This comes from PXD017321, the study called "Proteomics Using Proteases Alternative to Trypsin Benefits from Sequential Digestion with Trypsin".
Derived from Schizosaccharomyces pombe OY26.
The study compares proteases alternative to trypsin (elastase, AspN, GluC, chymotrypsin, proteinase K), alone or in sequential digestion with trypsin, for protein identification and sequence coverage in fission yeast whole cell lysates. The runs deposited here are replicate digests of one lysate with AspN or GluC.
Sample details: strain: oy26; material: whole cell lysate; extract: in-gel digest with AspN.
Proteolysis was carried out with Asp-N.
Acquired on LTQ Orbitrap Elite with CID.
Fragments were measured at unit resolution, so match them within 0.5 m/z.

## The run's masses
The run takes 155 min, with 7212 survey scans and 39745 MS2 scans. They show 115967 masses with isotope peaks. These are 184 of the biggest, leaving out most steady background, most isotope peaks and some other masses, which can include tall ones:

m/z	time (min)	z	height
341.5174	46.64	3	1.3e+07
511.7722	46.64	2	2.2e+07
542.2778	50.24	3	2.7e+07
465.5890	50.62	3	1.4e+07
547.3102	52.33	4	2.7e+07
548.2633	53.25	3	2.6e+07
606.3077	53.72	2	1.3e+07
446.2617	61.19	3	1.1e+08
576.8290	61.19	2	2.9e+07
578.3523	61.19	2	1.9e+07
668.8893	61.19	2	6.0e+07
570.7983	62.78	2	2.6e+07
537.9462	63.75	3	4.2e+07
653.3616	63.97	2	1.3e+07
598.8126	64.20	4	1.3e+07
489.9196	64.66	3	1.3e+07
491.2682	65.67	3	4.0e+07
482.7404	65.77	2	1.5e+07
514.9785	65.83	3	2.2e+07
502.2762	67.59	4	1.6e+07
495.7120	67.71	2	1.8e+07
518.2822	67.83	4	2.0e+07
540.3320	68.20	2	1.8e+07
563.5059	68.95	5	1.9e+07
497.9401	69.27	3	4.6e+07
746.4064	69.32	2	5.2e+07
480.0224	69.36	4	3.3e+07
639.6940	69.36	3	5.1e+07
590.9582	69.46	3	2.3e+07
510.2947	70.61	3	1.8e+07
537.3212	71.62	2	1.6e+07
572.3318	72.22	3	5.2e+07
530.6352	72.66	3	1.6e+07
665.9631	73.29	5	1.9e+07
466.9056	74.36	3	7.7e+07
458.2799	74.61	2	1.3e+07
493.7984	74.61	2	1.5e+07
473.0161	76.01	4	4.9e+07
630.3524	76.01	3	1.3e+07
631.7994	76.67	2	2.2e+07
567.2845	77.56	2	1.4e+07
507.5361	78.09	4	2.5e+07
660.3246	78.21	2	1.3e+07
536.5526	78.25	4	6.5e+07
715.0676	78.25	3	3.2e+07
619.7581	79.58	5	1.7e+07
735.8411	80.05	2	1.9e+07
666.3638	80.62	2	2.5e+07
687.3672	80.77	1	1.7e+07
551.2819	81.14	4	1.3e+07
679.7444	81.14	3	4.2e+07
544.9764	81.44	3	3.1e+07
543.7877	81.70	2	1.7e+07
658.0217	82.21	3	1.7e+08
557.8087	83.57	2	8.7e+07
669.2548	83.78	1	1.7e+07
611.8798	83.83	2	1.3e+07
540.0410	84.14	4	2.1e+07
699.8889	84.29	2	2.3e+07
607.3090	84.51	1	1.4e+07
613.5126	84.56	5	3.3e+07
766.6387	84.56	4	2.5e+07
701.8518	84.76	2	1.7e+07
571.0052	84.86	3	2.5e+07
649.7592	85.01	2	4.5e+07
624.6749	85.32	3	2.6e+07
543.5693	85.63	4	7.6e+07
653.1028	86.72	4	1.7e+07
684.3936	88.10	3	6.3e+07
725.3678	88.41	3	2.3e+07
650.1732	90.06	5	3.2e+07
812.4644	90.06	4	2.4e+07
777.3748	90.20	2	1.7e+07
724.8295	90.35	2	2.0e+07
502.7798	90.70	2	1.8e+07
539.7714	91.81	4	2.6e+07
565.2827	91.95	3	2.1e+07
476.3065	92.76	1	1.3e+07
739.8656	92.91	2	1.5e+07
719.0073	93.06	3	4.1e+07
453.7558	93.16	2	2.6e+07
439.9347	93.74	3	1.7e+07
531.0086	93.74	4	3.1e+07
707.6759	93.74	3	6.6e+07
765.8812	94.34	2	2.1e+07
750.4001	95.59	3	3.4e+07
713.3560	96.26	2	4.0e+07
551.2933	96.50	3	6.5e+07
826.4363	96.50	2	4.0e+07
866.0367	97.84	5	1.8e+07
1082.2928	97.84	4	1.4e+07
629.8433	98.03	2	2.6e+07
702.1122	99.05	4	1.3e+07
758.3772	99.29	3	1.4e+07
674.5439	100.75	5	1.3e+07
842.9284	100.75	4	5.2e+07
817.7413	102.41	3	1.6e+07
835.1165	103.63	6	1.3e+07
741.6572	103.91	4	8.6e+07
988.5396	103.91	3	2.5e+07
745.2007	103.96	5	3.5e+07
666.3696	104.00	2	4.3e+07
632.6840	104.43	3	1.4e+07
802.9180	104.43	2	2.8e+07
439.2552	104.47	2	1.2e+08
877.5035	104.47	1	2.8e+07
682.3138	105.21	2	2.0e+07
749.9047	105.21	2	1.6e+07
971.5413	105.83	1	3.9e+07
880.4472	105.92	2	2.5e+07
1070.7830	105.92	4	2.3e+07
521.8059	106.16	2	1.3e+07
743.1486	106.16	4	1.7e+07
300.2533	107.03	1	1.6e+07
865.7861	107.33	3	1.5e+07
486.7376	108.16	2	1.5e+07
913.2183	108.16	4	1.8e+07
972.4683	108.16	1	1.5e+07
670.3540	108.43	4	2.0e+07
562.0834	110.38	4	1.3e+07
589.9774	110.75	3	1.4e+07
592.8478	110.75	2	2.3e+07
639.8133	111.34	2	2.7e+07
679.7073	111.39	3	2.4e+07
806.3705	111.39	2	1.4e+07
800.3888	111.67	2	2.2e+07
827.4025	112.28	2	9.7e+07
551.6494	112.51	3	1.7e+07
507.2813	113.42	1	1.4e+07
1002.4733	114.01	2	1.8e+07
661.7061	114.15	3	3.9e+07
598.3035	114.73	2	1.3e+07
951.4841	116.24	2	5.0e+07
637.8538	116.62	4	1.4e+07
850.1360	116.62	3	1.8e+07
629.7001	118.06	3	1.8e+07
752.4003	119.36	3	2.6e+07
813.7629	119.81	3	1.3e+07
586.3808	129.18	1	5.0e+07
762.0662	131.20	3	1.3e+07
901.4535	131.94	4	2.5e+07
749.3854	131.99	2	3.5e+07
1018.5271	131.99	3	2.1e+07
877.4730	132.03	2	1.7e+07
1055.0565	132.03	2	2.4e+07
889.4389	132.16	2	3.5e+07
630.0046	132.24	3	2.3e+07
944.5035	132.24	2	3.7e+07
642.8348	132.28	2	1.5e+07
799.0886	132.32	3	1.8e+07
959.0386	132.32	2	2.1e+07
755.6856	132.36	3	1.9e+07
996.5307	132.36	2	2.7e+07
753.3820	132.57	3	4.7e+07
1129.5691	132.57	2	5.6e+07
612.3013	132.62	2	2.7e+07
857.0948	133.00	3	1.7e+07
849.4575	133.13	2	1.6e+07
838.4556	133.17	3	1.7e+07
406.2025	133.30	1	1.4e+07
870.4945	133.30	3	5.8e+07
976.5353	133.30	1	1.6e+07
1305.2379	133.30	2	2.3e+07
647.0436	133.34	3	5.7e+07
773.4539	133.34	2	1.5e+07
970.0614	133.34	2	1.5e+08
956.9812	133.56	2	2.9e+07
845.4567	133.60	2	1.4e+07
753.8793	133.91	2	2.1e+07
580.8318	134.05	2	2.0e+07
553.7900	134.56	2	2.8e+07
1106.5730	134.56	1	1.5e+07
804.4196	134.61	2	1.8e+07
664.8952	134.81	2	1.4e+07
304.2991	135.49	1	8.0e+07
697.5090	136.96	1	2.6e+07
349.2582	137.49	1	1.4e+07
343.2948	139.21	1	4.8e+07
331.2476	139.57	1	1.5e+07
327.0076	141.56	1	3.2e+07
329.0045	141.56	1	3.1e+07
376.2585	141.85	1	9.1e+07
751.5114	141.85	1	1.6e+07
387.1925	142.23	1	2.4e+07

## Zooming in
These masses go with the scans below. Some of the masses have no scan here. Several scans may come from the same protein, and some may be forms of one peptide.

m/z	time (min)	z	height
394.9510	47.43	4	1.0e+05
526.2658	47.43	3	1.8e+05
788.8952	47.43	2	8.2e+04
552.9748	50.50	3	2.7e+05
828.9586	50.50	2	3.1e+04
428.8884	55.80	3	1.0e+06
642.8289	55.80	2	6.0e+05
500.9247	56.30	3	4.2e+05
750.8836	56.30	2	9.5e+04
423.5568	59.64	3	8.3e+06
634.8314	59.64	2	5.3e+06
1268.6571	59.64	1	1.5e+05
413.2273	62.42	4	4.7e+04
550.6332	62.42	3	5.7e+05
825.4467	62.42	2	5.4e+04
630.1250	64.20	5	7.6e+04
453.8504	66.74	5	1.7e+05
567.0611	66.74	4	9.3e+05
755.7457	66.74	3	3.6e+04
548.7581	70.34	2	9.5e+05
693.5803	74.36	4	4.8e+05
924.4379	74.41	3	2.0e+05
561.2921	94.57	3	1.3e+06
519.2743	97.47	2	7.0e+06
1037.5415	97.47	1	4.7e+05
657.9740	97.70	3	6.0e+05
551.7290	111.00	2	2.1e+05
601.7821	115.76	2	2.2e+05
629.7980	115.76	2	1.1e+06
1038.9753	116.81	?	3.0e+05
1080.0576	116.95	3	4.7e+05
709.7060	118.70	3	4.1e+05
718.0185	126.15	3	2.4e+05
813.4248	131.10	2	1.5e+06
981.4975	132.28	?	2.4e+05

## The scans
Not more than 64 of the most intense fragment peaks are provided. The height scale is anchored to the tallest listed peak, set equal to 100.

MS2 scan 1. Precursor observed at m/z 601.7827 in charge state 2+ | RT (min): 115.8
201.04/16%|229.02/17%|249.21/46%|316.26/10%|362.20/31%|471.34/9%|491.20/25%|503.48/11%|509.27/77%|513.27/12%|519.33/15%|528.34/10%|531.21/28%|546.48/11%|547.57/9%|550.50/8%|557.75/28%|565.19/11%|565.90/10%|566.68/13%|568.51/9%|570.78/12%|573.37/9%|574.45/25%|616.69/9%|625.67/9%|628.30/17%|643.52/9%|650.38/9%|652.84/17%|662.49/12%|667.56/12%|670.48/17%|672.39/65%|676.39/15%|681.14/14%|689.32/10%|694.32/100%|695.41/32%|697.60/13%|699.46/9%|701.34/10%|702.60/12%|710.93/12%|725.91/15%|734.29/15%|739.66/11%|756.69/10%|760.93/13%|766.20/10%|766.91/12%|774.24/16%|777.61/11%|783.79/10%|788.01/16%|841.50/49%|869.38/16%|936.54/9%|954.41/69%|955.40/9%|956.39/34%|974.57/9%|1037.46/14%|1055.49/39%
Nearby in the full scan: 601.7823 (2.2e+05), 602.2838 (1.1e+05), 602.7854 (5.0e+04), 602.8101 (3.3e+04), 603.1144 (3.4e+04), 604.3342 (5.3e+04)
Putative IDs:
1) DLSSQYFLTE (0.99)
Peak assignments:
y2 249.21
y3 362.20
y4 509.27
y5 672.39
y8 974.57
b2 229.02
b3 316.26
b5 531.21
b6 694.32
b7 841.50
b8 954.41
b9 1055.49
y7-H2O 869.38
b5-H2O 513.27
b6-H2O 676.39
b8-H2O 936.54
b9-H2O 1037.46
a2 201.04
b6 13C 695.41
b8 13C 955.40

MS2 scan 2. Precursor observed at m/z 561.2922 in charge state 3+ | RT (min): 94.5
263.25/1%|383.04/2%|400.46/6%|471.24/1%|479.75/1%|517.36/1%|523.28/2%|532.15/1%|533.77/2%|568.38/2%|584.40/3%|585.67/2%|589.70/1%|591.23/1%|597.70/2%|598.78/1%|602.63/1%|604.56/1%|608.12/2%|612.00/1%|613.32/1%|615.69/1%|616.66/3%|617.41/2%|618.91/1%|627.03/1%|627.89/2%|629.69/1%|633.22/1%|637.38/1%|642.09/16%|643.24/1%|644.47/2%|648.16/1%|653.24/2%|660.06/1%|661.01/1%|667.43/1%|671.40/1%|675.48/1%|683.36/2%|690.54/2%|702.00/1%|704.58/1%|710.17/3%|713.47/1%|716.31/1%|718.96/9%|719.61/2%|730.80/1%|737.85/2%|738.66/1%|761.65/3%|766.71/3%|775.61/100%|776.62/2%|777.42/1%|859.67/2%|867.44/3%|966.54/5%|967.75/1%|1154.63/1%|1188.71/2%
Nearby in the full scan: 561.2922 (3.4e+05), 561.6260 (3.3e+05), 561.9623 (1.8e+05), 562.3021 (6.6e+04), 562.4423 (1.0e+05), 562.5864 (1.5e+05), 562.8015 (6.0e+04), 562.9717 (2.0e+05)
Putative IDs:
1) DFVKFTEVKGMPGLN (0.99)
Peak assignments:
b7 867.44
b8 966.54
b11²⁺ 642.09
b12²⁺ 690.54
b13²⁺ 718.96
b14²⁺ 775.61

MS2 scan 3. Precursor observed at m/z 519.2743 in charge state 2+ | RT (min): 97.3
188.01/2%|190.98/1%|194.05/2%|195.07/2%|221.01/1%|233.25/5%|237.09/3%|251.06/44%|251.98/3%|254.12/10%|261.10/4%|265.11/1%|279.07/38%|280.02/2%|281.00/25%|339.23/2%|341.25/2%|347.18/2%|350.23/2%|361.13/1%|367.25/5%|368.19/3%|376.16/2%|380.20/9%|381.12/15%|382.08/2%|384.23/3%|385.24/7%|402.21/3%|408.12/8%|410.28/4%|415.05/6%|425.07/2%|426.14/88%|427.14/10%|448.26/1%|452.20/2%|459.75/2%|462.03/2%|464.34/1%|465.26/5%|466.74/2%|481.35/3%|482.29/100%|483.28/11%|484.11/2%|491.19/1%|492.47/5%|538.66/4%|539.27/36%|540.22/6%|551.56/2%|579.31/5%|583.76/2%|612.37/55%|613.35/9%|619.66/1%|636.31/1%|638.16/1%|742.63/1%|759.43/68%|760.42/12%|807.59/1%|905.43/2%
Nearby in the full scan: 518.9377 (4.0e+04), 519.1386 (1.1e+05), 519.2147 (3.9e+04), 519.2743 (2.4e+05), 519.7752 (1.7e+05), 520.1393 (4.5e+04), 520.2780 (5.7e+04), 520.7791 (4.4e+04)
Putative IDs:
1) DYFLPRLN (0.99)
Peak assignments:
y3 402.21
y5 612.37
y6 759.43
y6²⁺ 380.20
b2 279.07
b3 426.14
b4 539.27
b5 636.31
y3-H2O 384.23
y3-NH3 385.24
y4-H2O 481.35
y4-NH3 482.29
b2-H2O 261.10
b3-H2O 408.12
a2 251.06
b3 13C 427.14
y4-NH3 13C 483.28
b4 13C 540.22
y5 13C 613.35
y6 13C 760.42

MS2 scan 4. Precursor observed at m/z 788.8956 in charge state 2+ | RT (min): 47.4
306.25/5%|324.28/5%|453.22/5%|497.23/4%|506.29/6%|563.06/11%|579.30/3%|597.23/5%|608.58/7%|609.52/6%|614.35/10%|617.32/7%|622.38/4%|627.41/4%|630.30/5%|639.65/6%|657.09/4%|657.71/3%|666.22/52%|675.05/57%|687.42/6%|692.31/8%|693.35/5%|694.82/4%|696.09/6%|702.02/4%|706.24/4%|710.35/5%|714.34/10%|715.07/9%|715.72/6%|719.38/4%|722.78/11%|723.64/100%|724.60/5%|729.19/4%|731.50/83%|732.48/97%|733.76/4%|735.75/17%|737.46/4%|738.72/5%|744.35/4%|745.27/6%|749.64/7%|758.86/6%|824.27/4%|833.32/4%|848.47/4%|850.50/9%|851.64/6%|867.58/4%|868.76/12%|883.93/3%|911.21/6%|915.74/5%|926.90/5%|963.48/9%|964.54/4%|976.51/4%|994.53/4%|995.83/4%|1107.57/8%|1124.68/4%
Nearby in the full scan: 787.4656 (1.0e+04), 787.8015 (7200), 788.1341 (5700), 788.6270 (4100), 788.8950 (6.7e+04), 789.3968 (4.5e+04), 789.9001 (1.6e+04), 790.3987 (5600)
Putative IDs:
1) DAHEGSLPRPRNDI (0.99)
Peak assignments:
y5 614.35
y7 867.58
y10 1124.68
y10²⁺ 563.06
y13²⁺ 731.50
b3 324.28
b4 453.22
b7 710.35
b9 963.48
b12²⁺ 666.22
b13²⁺ 723.64
y7-NH3 850.50
y10-NH3 1107.57
b3-H2O 306.25
b6-H2O 579.30
b7-H2O 692.31
b13-H2O²⁺ 714.34
y7-NH3 13C 851.64
b9 13C 964.54

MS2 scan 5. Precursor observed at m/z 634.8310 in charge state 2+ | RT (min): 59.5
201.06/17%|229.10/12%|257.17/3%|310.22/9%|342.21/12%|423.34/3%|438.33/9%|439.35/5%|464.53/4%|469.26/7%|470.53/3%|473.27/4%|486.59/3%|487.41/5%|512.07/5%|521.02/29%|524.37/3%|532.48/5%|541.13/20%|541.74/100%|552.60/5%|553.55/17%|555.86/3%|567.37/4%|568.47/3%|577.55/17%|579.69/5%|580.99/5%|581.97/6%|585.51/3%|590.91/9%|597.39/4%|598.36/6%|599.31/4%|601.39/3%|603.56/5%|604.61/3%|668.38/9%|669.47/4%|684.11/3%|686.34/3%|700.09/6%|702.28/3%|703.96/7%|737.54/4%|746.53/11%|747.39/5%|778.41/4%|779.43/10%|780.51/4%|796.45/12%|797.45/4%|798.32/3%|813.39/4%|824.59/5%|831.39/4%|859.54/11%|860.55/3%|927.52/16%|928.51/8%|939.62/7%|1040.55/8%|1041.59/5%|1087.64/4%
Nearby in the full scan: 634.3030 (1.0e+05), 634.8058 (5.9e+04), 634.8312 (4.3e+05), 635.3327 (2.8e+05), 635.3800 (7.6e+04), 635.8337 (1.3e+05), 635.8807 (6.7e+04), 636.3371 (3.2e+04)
Putative IDs:
1) DILMQTEKKY (0.99)
Peak assignments:
y2 310.22
y3 438.33
y4 567.37
y5 668.38
y6 796.45
y7 927.52
y8 1040.55
y8²⁺ 521.02
y9²⁺ 577.55
b2 229.10
b3 342.21
b4 473.27
b5 601.39
b6 702.28
b7 831.39
b9 1087.64
y6-H2O 778.41
y6-NH3 779.43
b7-H2O 813.39
a2 201.06
y5 13C 669.47
y6-NH3 13C 780.51
y6 13C 797.45
y7 13C 928.51
y8 13C 1041.59

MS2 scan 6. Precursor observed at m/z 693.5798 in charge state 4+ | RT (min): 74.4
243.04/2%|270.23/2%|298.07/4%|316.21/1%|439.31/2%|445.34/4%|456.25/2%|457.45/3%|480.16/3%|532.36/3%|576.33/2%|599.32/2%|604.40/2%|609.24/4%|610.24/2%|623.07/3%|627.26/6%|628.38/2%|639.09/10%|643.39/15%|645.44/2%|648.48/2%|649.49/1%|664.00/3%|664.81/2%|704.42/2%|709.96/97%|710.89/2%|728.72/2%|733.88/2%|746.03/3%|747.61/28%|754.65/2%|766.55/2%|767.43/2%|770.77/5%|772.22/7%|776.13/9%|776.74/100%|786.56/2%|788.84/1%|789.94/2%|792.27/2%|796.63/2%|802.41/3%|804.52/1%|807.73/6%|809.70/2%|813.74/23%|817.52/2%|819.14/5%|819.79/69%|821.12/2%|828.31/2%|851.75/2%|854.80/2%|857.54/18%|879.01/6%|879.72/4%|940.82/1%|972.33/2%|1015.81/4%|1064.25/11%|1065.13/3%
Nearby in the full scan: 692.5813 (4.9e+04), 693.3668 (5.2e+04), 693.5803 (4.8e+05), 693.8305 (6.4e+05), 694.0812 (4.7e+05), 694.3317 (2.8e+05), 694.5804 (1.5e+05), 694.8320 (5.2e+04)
Putative IDs:
1) DSLESLPSSVTISEETC[Carbamidomethyl]KPRGC[Carbamidomethyl]RY (0.99)
Peak assignments:
y10²⁺ 664.00
y12²⁺ 772.22
y14²⁺ 879.01
y16²⁺ 972.33
y18²⁺ 1064.25
y18³⁺ 709.96
y19³⁺ 747.61
y20³⁺ 776.74
y21³⁺ 819.79
y22³⁺ 857.54
b4 445.34
b5 532.36
b6 645.44
y21-H2O³⁺ 813.74

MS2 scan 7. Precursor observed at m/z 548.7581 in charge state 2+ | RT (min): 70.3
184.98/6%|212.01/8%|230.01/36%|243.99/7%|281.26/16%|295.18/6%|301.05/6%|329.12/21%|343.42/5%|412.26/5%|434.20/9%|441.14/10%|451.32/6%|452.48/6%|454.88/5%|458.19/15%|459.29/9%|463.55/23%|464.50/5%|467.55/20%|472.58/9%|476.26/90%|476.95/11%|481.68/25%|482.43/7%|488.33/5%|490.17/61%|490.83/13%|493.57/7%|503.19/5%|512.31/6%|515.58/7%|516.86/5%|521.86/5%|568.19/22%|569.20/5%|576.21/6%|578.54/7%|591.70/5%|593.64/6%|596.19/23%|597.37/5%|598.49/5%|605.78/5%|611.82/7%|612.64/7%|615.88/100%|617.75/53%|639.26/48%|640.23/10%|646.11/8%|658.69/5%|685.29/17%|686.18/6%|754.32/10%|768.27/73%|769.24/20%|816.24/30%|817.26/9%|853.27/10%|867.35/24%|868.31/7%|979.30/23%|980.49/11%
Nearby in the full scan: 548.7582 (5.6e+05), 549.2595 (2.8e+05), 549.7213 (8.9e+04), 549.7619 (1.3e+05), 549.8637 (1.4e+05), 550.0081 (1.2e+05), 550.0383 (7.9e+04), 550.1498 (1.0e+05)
Putative IDs:
1) DNVEARMYV (0.99)
Peak assignments:
y2 281.26
y3 412.26
y4 568.19
y5 639.26
y6 768.27
y7 867.35
y7²⁺ 434.20
b2 230.01
b3 329.12
b4 458.19
b6 685.29
b7 816.24
b8 979.30
b8²⁺ 490.17
b2-H2O 212.01
b4-NH3 441.14
a3 301.05
y4 13C 569.20
y5 13C 640.23
b6 13C 686.18
y6 13C 769.24
b7 13C 817.26
y7 13C 868.31
b8 13C 980.49

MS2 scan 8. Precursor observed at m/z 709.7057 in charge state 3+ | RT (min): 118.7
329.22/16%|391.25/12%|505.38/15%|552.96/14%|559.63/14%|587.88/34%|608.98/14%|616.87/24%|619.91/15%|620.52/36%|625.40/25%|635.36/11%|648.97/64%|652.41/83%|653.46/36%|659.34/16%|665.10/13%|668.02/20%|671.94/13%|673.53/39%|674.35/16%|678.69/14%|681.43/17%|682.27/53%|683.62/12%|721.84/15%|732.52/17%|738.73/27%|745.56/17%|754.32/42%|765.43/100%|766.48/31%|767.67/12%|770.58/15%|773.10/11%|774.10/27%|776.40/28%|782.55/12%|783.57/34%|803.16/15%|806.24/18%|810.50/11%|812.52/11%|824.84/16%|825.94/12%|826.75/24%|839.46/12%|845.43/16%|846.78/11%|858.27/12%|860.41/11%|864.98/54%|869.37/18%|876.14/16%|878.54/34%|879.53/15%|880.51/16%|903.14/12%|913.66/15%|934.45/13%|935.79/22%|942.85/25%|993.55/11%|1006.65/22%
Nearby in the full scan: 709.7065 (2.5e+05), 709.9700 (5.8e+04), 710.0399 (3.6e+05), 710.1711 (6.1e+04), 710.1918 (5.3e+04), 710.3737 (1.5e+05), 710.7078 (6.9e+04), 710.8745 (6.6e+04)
Putative IDs:
1) DKFFNNNIQQLLFNFPK (0.99)
Peak assignments:
y4 505.38
y6 765.43
y7 878.54
y8 1006.65
y11²⁺ 681.43
b7 880.51
b8 993.55
b10²⁺ 625.40
b11²⁺ 682.27
y3 or b3 391.25
b5-NH3 or y5-NH3 635.36
y5 or b5 652.41
y12²⁺ or b12²⁺ 738.73
y14²⁺ or b14²⁺ 869.37
y15²⁺ or b15²⁺ 942.85
y7 13C 879.53

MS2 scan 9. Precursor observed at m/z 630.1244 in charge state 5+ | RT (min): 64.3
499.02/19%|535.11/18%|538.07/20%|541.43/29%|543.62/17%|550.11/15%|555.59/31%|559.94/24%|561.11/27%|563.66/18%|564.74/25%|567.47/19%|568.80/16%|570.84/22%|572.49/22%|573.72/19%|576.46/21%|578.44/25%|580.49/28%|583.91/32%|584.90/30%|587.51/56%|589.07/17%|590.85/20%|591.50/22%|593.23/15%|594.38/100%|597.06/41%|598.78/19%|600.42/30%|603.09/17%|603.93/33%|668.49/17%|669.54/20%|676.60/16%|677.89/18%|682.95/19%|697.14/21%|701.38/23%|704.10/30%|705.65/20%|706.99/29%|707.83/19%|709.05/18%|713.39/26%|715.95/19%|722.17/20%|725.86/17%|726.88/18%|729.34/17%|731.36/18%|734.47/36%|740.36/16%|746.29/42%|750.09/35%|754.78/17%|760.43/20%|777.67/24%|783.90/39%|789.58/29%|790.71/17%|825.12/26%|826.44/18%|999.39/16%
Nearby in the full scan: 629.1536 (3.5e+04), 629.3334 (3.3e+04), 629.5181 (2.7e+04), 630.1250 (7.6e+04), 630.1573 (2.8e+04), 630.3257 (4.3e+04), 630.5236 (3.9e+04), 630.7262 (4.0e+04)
Putative IDs: no reliable match

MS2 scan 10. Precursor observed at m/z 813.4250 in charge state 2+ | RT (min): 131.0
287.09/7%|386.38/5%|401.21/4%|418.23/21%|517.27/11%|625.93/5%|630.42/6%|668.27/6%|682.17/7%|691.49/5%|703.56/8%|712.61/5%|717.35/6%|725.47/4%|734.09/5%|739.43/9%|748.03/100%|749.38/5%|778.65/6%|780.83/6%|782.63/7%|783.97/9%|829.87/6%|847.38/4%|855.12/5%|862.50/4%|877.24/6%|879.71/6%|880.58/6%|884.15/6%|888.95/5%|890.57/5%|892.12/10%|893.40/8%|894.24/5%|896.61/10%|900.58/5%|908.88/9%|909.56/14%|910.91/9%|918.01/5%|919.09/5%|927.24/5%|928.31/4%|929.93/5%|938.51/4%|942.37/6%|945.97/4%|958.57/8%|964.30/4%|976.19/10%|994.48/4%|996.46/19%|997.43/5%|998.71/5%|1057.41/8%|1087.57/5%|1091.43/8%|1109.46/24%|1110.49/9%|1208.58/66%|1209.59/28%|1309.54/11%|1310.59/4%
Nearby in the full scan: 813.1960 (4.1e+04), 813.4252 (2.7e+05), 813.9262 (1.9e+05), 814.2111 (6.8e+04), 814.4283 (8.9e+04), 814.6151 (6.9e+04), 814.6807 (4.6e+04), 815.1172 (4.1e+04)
Putative IDs:
1) DEFFEKLSLVTNAL (0.99)
Peak assignments:
y4 418.23
y5 517.27
y6 630.42
y7 717.35
y9 958.57
y10 1087.57
y12²⁺ 691.49
b5 668.27
b7 909.56
b8 996.46
b9 1109.46
b10 1208.58
b11 1309.54
b13²⁺ 748.03
y4-NH3 401.21
b9-H2O 1091.43
b8 13C 997.43
b9 13C 1110.49
b10 13C 1209.59
b11 13C 1310.59

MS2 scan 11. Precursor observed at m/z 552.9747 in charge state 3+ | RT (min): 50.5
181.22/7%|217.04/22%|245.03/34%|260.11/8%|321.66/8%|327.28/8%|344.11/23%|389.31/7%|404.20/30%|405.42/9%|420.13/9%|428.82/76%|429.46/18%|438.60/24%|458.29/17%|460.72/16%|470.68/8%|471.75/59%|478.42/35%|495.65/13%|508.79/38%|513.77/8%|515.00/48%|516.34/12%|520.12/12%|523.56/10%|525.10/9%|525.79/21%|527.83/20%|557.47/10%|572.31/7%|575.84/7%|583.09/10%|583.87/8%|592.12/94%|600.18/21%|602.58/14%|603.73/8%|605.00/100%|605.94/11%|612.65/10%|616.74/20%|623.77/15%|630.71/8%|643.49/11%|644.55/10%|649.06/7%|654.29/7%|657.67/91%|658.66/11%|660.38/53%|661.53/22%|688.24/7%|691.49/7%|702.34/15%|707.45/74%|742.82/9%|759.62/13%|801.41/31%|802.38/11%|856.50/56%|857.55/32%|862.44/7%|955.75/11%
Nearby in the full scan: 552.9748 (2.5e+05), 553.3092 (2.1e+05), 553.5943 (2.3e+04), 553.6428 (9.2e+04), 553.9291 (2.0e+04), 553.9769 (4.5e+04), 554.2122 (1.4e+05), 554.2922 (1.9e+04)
Putative IDs:
1) DEVMKVVPVQKQTR (0.99)
Peak assignments:
y3 404.20
y5 660.38
y7 856.50
y7²⁺ 428.82
y8²⁺ 478.42
y9²⁺ 527.83
y10²⁺ 592.12
y11²⁺ 657.67
y12³⁺ 471.75
y13³⁺ 515.00
b2 245.03
b3 344.11
b6 702.34
b7 801.41
b12²⁺ 691.49
a2 217.04
y5 13C 661.53
b7 13C 802.38
y7 13C 857.55

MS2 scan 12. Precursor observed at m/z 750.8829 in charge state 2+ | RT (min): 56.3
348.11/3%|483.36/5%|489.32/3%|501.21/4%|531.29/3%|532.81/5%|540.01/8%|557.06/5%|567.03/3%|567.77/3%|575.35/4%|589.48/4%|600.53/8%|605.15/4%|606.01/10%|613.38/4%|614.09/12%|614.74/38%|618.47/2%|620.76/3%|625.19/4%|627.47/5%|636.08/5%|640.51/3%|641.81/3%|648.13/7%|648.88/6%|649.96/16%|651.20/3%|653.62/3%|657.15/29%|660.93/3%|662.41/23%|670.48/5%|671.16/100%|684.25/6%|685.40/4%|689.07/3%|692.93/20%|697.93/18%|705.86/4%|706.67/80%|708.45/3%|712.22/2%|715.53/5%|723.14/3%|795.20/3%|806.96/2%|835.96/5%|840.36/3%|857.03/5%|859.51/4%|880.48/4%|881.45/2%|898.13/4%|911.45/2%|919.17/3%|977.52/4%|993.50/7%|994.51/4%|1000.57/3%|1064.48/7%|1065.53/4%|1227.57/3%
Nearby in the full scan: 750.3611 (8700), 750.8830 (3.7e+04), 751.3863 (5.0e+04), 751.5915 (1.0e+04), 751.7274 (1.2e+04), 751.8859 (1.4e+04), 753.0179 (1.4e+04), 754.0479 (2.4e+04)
Putative IDs:
1) DFTHKNHIAYIAA (0.99)
Peak assignments:
y9 1000.57
b4 501.21
b7 880.48
b8 993.50
b9 1064.48
b10 1227.57
b10²⁺ 614.74
b11²⁺ 671.16
b12²⁺ 706.67
b7 13C 881.45
b8 13C 994.51
b9 13C 1065.53

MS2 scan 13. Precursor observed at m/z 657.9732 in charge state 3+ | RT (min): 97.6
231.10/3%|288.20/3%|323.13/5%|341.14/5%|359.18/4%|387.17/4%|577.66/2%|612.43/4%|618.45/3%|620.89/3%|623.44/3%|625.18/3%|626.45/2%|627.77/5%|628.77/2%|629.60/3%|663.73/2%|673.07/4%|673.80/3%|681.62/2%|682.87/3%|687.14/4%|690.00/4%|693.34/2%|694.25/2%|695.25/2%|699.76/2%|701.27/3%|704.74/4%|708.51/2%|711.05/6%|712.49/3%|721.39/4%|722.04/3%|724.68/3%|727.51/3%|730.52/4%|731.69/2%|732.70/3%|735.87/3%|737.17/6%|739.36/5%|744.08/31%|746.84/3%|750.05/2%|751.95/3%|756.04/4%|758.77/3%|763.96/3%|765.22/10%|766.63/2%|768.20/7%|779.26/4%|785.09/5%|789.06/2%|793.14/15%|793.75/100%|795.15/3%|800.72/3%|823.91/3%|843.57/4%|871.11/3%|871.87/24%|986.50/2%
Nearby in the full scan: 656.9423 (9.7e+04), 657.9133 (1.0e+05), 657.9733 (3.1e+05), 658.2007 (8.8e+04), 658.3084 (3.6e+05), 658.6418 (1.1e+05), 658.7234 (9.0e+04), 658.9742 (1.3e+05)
Putative IDs:
1) DDGVVTMLEETRHGLENG (0.90)
Peak assignments:
y12²⁺ 693.34
y13²⁺ 744.08
y14²⁺ 793.75
y16²⁺ 871.87
b2 231.10
b3 288.20
b4 387.17
y7-NH3 765.22

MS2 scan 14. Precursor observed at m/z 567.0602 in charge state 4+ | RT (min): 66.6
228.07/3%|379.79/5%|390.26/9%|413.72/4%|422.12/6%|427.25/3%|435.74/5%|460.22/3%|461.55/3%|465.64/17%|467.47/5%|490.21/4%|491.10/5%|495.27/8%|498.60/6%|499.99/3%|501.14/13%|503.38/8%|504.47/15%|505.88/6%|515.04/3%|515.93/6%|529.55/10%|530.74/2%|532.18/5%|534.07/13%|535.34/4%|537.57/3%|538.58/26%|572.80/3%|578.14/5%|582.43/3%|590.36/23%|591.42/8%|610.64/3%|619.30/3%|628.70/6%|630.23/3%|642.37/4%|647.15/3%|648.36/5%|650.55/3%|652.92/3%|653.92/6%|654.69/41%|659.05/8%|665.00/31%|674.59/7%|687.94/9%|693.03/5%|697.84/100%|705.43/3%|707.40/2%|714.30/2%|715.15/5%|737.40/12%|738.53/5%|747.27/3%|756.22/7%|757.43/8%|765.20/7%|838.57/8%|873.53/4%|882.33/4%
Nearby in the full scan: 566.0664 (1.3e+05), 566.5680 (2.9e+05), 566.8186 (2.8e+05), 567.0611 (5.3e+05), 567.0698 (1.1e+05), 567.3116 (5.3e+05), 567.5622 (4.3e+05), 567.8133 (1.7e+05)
Putative IDs:
1) DGTPRKVEVKGPYTFSIGSVK (0.99)
Peak assignments:
y4 390.26
y5 503.38
y6 590.36
y7 737.40
y9²⁺ 501.14
y12²⁺ 642.37
y18³⁺ 665.00
y6 13C 591.42
y7 13C 738.53

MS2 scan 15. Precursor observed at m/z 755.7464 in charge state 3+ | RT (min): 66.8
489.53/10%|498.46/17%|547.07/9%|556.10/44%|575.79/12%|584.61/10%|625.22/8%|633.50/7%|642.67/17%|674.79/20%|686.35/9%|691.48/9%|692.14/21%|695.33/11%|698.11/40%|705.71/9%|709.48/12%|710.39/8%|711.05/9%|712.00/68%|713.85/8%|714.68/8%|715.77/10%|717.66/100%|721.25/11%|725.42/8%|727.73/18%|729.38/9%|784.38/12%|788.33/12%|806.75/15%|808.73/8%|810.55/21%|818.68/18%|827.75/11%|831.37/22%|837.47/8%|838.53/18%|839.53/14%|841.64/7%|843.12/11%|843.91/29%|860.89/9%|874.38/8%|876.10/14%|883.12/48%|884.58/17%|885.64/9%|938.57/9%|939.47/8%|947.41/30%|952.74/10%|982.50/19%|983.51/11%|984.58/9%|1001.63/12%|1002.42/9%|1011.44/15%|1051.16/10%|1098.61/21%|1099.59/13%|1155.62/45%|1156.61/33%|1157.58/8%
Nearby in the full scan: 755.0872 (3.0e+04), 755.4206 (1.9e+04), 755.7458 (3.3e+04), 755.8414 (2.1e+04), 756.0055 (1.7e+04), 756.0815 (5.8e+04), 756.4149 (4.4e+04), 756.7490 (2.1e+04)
Putative IDs:
1) DGTPRKVEVKGPYTFSIGSVK (0.90)
Peak assignments:
y9 1001.63
y10 1098.61
y11 1155.62
y13²⁺ 692.14
y20³⁺ 717.66
b9 982.50
b10²⁺ 556.10
b11²⁺ 584.61
b17²⁺ 938.57
y8 or b15²⁺ 838.53
y10 13C 1099.59
y11 13C 1156.61

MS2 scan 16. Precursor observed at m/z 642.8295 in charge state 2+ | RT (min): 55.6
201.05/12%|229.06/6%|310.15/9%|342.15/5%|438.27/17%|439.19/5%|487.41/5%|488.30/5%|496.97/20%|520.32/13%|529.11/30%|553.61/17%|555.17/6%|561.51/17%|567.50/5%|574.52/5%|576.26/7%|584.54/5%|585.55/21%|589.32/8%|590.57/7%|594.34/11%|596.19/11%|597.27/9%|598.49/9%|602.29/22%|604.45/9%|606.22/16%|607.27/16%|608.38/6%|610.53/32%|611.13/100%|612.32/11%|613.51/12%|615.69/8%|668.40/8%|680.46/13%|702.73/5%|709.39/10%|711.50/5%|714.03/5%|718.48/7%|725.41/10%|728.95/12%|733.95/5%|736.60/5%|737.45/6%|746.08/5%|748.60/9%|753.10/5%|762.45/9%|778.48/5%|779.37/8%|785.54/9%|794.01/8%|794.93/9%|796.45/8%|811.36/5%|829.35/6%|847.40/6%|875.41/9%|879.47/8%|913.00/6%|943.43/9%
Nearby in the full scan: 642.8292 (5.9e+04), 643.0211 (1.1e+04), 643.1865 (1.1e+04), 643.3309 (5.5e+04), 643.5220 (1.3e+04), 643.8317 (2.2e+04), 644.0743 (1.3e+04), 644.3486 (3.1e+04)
Compared with scan 5, this peptide measures about 16.00 Da heavier. Recurring here: that scan's b2, b3, y2, y3, y5 and y6. Moved by the same mass, divided by the ion's charge: that scan's b6 to 718.48, b7 to 847.40, y7 to 943.43, y9²⁺ to 585.55.
Putative IDs:
1) DILM[Oxidation]QTEKKY (0.99)
Peak assignments:
y2 310.15
y3 438.27
y5 668.40
y6 796.45
y7 943.43
y9²⁺ 585.55
b2 229.06
b3 342.15
b6 718.48
b7 847.40
y6-H2O 778.48
y6-NH3 779.37
b7-H2O 829.35
a2 201.05
y3 13C 439.19

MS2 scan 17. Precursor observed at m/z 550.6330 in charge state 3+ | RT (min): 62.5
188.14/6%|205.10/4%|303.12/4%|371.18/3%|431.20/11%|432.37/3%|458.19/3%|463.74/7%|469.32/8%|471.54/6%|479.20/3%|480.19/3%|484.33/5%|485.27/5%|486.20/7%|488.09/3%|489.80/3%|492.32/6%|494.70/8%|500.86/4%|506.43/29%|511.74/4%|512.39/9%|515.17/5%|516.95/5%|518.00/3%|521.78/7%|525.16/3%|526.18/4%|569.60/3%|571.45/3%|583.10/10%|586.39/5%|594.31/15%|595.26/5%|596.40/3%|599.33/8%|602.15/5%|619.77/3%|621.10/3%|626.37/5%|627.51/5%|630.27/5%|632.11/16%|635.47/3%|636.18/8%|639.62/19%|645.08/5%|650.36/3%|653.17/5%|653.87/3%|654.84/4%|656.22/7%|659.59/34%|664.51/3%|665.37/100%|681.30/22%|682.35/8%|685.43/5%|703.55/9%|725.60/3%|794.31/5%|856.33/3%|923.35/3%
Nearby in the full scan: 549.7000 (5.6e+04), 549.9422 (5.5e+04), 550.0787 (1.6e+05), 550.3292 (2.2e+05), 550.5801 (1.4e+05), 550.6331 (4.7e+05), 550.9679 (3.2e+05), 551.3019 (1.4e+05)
Putative IDs:
1) DEKLIKEISYQARG (0.99)
Peak assignments:
y3 303.12
y4 431.20
y5 594.31
y6 681.30
y7 794.31
y8 923.35
y10²⁺ 583.10
y11²⁺ 639.62
y12²⁺ 703.55
y13³⁺ 512.39
b4 486.20
b5 599.33
b8²⁺ 485.27
b11-H2O²⁺ 665.37
y4 13C 432.37
y5 13C 595.26
y6 13C 682.35

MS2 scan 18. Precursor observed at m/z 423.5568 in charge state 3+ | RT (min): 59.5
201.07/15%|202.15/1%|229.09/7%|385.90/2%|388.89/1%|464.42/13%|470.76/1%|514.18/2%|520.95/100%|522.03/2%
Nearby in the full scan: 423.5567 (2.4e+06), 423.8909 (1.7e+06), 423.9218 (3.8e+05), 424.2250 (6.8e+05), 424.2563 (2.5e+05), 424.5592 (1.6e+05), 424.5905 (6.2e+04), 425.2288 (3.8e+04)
Putative IDs:
1) DILMQTEKKY (0.60)
Peak assignments:
y7²⁺ 464.42
y8²⁺ 520.95
b2 229.09
a2 201.07

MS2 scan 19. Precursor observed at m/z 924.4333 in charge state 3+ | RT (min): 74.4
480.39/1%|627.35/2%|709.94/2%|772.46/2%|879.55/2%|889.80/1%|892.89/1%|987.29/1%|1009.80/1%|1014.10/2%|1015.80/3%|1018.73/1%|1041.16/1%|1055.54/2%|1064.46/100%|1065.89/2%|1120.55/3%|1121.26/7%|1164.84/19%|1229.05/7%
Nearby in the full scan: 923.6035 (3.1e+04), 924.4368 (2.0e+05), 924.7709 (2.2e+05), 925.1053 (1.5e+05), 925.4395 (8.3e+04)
Putative IDs:
1) DSLESLPSSVTISEETC[Carbamidomethyl]KPRGC[Carbamidomethyl]RY (0.60)
Peak assignments:
y17²⁺ 1015.80
y18²⁺ 1064.46
y18³⁺ 709.94
y19²⁺ 1120.55
y21²⁺ 1229.05

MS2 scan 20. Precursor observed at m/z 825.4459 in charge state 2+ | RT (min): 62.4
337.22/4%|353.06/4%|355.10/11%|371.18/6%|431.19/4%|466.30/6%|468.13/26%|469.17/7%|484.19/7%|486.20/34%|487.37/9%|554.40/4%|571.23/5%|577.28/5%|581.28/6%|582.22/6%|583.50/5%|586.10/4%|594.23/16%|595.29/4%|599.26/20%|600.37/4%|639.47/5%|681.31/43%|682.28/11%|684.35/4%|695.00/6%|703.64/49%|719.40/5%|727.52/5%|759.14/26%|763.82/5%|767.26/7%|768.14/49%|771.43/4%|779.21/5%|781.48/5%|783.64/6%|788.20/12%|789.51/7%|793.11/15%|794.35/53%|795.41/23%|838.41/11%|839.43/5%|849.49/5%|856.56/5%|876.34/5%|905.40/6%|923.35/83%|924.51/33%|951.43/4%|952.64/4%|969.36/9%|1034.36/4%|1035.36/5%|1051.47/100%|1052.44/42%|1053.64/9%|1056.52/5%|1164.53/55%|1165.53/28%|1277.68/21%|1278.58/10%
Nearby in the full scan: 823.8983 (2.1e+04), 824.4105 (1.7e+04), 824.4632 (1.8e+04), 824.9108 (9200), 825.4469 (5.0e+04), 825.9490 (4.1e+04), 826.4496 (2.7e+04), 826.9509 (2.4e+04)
Same neutral mass as scan 17, at another charge and at about the same time. The peaks in common include scan 17's b5, y4, y5, y6, y7, y8, y11²⁺ and y12²⁺.
Putative IDs:
1) DEKLIKEISYQARG (0.99)
Peak assignments:
y4 431.19
y5 594.23
y6 681.31
y7 794.35
y8 923.35
y9 1051.47
y10 1164.53
y11 1277.68
y11²⁺ 639.47
y12²⁺ 703.64
y13²⁺ 768.14
b4 486.20
b5 599.26
b7 856.56
b8 969.36
b9 1056.52
y5-NH3 577.28
y8-H2O 905.40
y9-NH3 1034.36
b3-H2O 355.10
b4-H2O 468.13
b5-H2O 581.28
b7-H2O 838.41
b8-H2O 951.43
a5 571.23
b4 13C 487.37
y5 13C 595.29
b5 13C 600.37
y6 13C 682.28
y7 13C 795.41
y8 13C 924.51
y9 13C 1052.44
y10 13C 1165.53
y11 13C 1278.58

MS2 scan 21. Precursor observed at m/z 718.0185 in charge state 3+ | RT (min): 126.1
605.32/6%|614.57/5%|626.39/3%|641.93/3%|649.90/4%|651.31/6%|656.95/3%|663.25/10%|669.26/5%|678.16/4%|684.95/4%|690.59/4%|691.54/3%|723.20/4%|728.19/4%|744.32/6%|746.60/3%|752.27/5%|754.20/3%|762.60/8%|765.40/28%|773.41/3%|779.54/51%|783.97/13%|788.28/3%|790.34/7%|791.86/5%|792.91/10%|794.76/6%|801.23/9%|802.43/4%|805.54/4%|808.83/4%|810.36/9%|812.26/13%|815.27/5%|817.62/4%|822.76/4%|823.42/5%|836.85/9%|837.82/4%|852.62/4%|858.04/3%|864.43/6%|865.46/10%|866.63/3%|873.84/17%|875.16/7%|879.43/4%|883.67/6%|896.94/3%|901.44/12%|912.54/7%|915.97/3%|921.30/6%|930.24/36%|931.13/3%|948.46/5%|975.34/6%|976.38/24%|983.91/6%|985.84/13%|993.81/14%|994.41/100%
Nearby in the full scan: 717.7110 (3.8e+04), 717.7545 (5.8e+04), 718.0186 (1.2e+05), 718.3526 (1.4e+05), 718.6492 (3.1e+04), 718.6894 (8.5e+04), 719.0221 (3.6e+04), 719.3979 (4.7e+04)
Putative IDs:
1) DAAEFFEFC[Carbamidomethyl]KKIASTLQF (0.99)
Peak assignments:
b7 810.36
b15²⁺ 873.84
b16²⁺ 930.24
b17²⁺ 994.41
y7 or b13²⁺ 779.54

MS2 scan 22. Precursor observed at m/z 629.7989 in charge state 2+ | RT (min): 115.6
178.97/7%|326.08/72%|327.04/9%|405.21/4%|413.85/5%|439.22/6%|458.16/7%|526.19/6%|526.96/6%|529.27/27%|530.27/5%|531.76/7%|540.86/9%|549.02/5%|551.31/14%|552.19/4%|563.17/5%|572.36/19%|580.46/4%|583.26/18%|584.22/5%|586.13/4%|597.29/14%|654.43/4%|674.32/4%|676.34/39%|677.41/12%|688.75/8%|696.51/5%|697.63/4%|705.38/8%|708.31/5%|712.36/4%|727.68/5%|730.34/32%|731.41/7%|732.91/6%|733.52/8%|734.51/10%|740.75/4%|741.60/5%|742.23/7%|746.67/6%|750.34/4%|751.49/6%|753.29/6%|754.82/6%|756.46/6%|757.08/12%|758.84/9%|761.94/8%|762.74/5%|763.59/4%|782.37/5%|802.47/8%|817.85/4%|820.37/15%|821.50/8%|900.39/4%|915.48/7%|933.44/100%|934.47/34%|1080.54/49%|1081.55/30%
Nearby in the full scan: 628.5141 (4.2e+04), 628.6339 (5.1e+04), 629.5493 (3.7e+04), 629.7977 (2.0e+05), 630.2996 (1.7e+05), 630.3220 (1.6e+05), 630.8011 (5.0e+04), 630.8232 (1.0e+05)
Putative IDs:
1) DSRGLFGSIFC[Carbamidomethyl] (0.99)
Peak assignments:
y1 178.97
y2 326.08
y3 439.22
y4 526.19
y5 583.26
y6 730.34
y8 900.39
y10²⁺ 572.36
b5 529.27
b6 676.34
b8 820.37
b9 933.44
b10 1080.54
b10²⁺ 540.86
y6-H2O 712.36
b8-H2O 802.47
b9-H2O 915.48
a7 705.38
b5 13C 530.27
y5 13C 584.22
b6 13C 677.41
y6 13C 731.41
b8 13C 821.50
b9 13C 934.47
b10 13C 1081.55

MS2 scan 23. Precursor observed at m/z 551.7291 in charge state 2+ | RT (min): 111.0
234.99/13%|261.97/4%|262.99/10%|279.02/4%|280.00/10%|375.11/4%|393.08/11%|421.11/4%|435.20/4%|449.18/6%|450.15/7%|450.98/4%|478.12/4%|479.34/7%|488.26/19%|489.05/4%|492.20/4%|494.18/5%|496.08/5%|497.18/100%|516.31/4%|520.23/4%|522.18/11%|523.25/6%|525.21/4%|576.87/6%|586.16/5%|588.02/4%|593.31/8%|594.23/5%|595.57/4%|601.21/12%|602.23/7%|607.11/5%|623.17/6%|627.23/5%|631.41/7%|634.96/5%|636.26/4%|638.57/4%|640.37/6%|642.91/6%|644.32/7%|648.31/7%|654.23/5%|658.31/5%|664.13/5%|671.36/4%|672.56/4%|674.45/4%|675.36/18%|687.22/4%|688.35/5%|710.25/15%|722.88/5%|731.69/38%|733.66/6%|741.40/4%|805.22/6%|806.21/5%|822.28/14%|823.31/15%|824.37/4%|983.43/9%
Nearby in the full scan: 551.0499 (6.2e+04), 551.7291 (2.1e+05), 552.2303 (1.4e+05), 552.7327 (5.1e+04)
Putative IDs:
1) DFGENFIC[Carbamidomethyl]T (0.99)
Peak assignments:
y2 280.00
y3 393.08
y5 654.23
b2 262.99
b4 449.18
b6 710.25
b7 823.31
b8 983.43
y3-H2O 375.11
y4-H2O 522.18
y5-H2O 636.26
y7-H2O 822.28
b7-H2O 805.22
a2 234.99
b7 13C 824.37

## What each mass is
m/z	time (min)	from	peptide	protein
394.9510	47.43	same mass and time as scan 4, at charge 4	DAHEGSLPRPRNDI	ptr3
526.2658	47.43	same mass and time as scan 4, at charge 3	DAHEGSLPRPRNDI	ptr3
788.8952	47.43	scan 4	DAHEGSLPRPRNDI	ptr3
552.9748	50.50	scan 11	DEVMKVVPVQKQTR	rps2
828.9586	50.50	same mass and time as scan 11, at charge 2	DEVMKVVPVQKQTR	rps2
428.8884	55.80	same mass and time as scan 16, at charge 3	DILM[Oxidation]QTEKKY	rps2
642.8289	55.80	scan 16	DILM[Oxidation]QTEKKY	rps2
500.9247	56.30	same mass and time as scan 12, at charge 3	DFTHKNHIAYIAA	ptr3
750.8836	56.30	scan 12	DFTHKNHIAYIAA	ptr3
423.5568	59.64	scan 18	DILMQTEKKY (uncertain)	rps2, if the peptide is right
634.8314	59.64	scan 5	DILMQTEKKY	rps2
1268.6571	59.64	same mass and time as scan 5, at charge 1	DILMQTEKKY	rps2
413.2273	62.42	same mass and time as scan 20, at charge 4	DEKLIKEISYQARG	ptr3
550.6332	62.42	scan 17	DEKLIKEISYQARG	ptr3
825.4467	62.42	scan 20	DEKLIKEISYQARG	ptr3
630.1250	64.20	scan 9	not assigned	-
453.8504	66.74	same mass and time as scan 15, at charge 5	DGTPRKVEVKGPYTFSIGSVK	ptr3
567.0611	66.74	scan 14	DGTPRKVEVKGPYTFSIGSVK	ptr3
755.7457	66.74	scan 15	DGTPRKVEVKGPYTFSIGSVK	ptr3
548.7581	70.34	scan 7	DNVEARMYV	ptr3
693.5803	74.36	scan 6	DSLESLPSSVTISEETC[Carbamidomethyl]KPRGC[Carbamidomethyl]RY	ptr3
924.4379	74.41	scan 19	DSLESLPSSVTISEETC[Carbamidomethyl]KPRGC[Carbamidomethyl]RY (uncertain)	ptr3, if the peptide is right
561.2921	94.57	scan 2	DFVKFTEVKGMPGLN	ptr3
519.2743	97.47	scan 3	DYFLPRLN	rps2
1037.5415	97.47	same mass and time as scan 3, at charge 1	DYFLPRLN	rps2
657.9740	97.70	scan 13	DDGVVTMLEETRHGLENG	ptr3
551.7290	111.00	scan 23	DFGENFIC[Carbamidomethyl]T	ptr3
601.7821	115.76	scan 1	DLSSQYFLTE	ptr3
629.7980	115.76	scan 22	DSRGLFGSIFC[Carbamidomethyl]	ptr3
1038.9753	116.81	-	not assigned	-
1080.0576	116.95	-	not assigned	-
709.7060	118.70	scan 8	DKFFNNNIQQLLFNFPK	ptr3
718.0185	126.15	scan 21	DAAEFFEFC[Carbamidomethyl]KKIASTLQF	ptr3
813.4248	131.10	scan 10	DEFFEKLSLVTNAL	ptr3
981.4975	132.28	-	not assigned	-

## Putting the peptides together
- Scans 1, 2, 4, 6, 7, 8, 10, 12, 13, 14, 15, 17, 20, 21, 22 and 23: 14 peptides of Ubiquitin-activating enzyme E1 1 (ptr3, O94609). These scans cover residues 76-85, 141-173, 190-243, 303-334, 339-352, 387-410, 523-545 and 675-691 of its 1012 residues. Scan 19 may belong here too.
- Scans 3, 5, 11 and 16: 3 peptides of Small ribosomal subunit protein uS5 (rps2, O74892). These scans cover residues 69-90 and 244-253 of its 253 residues. Scan 18 may belong here too.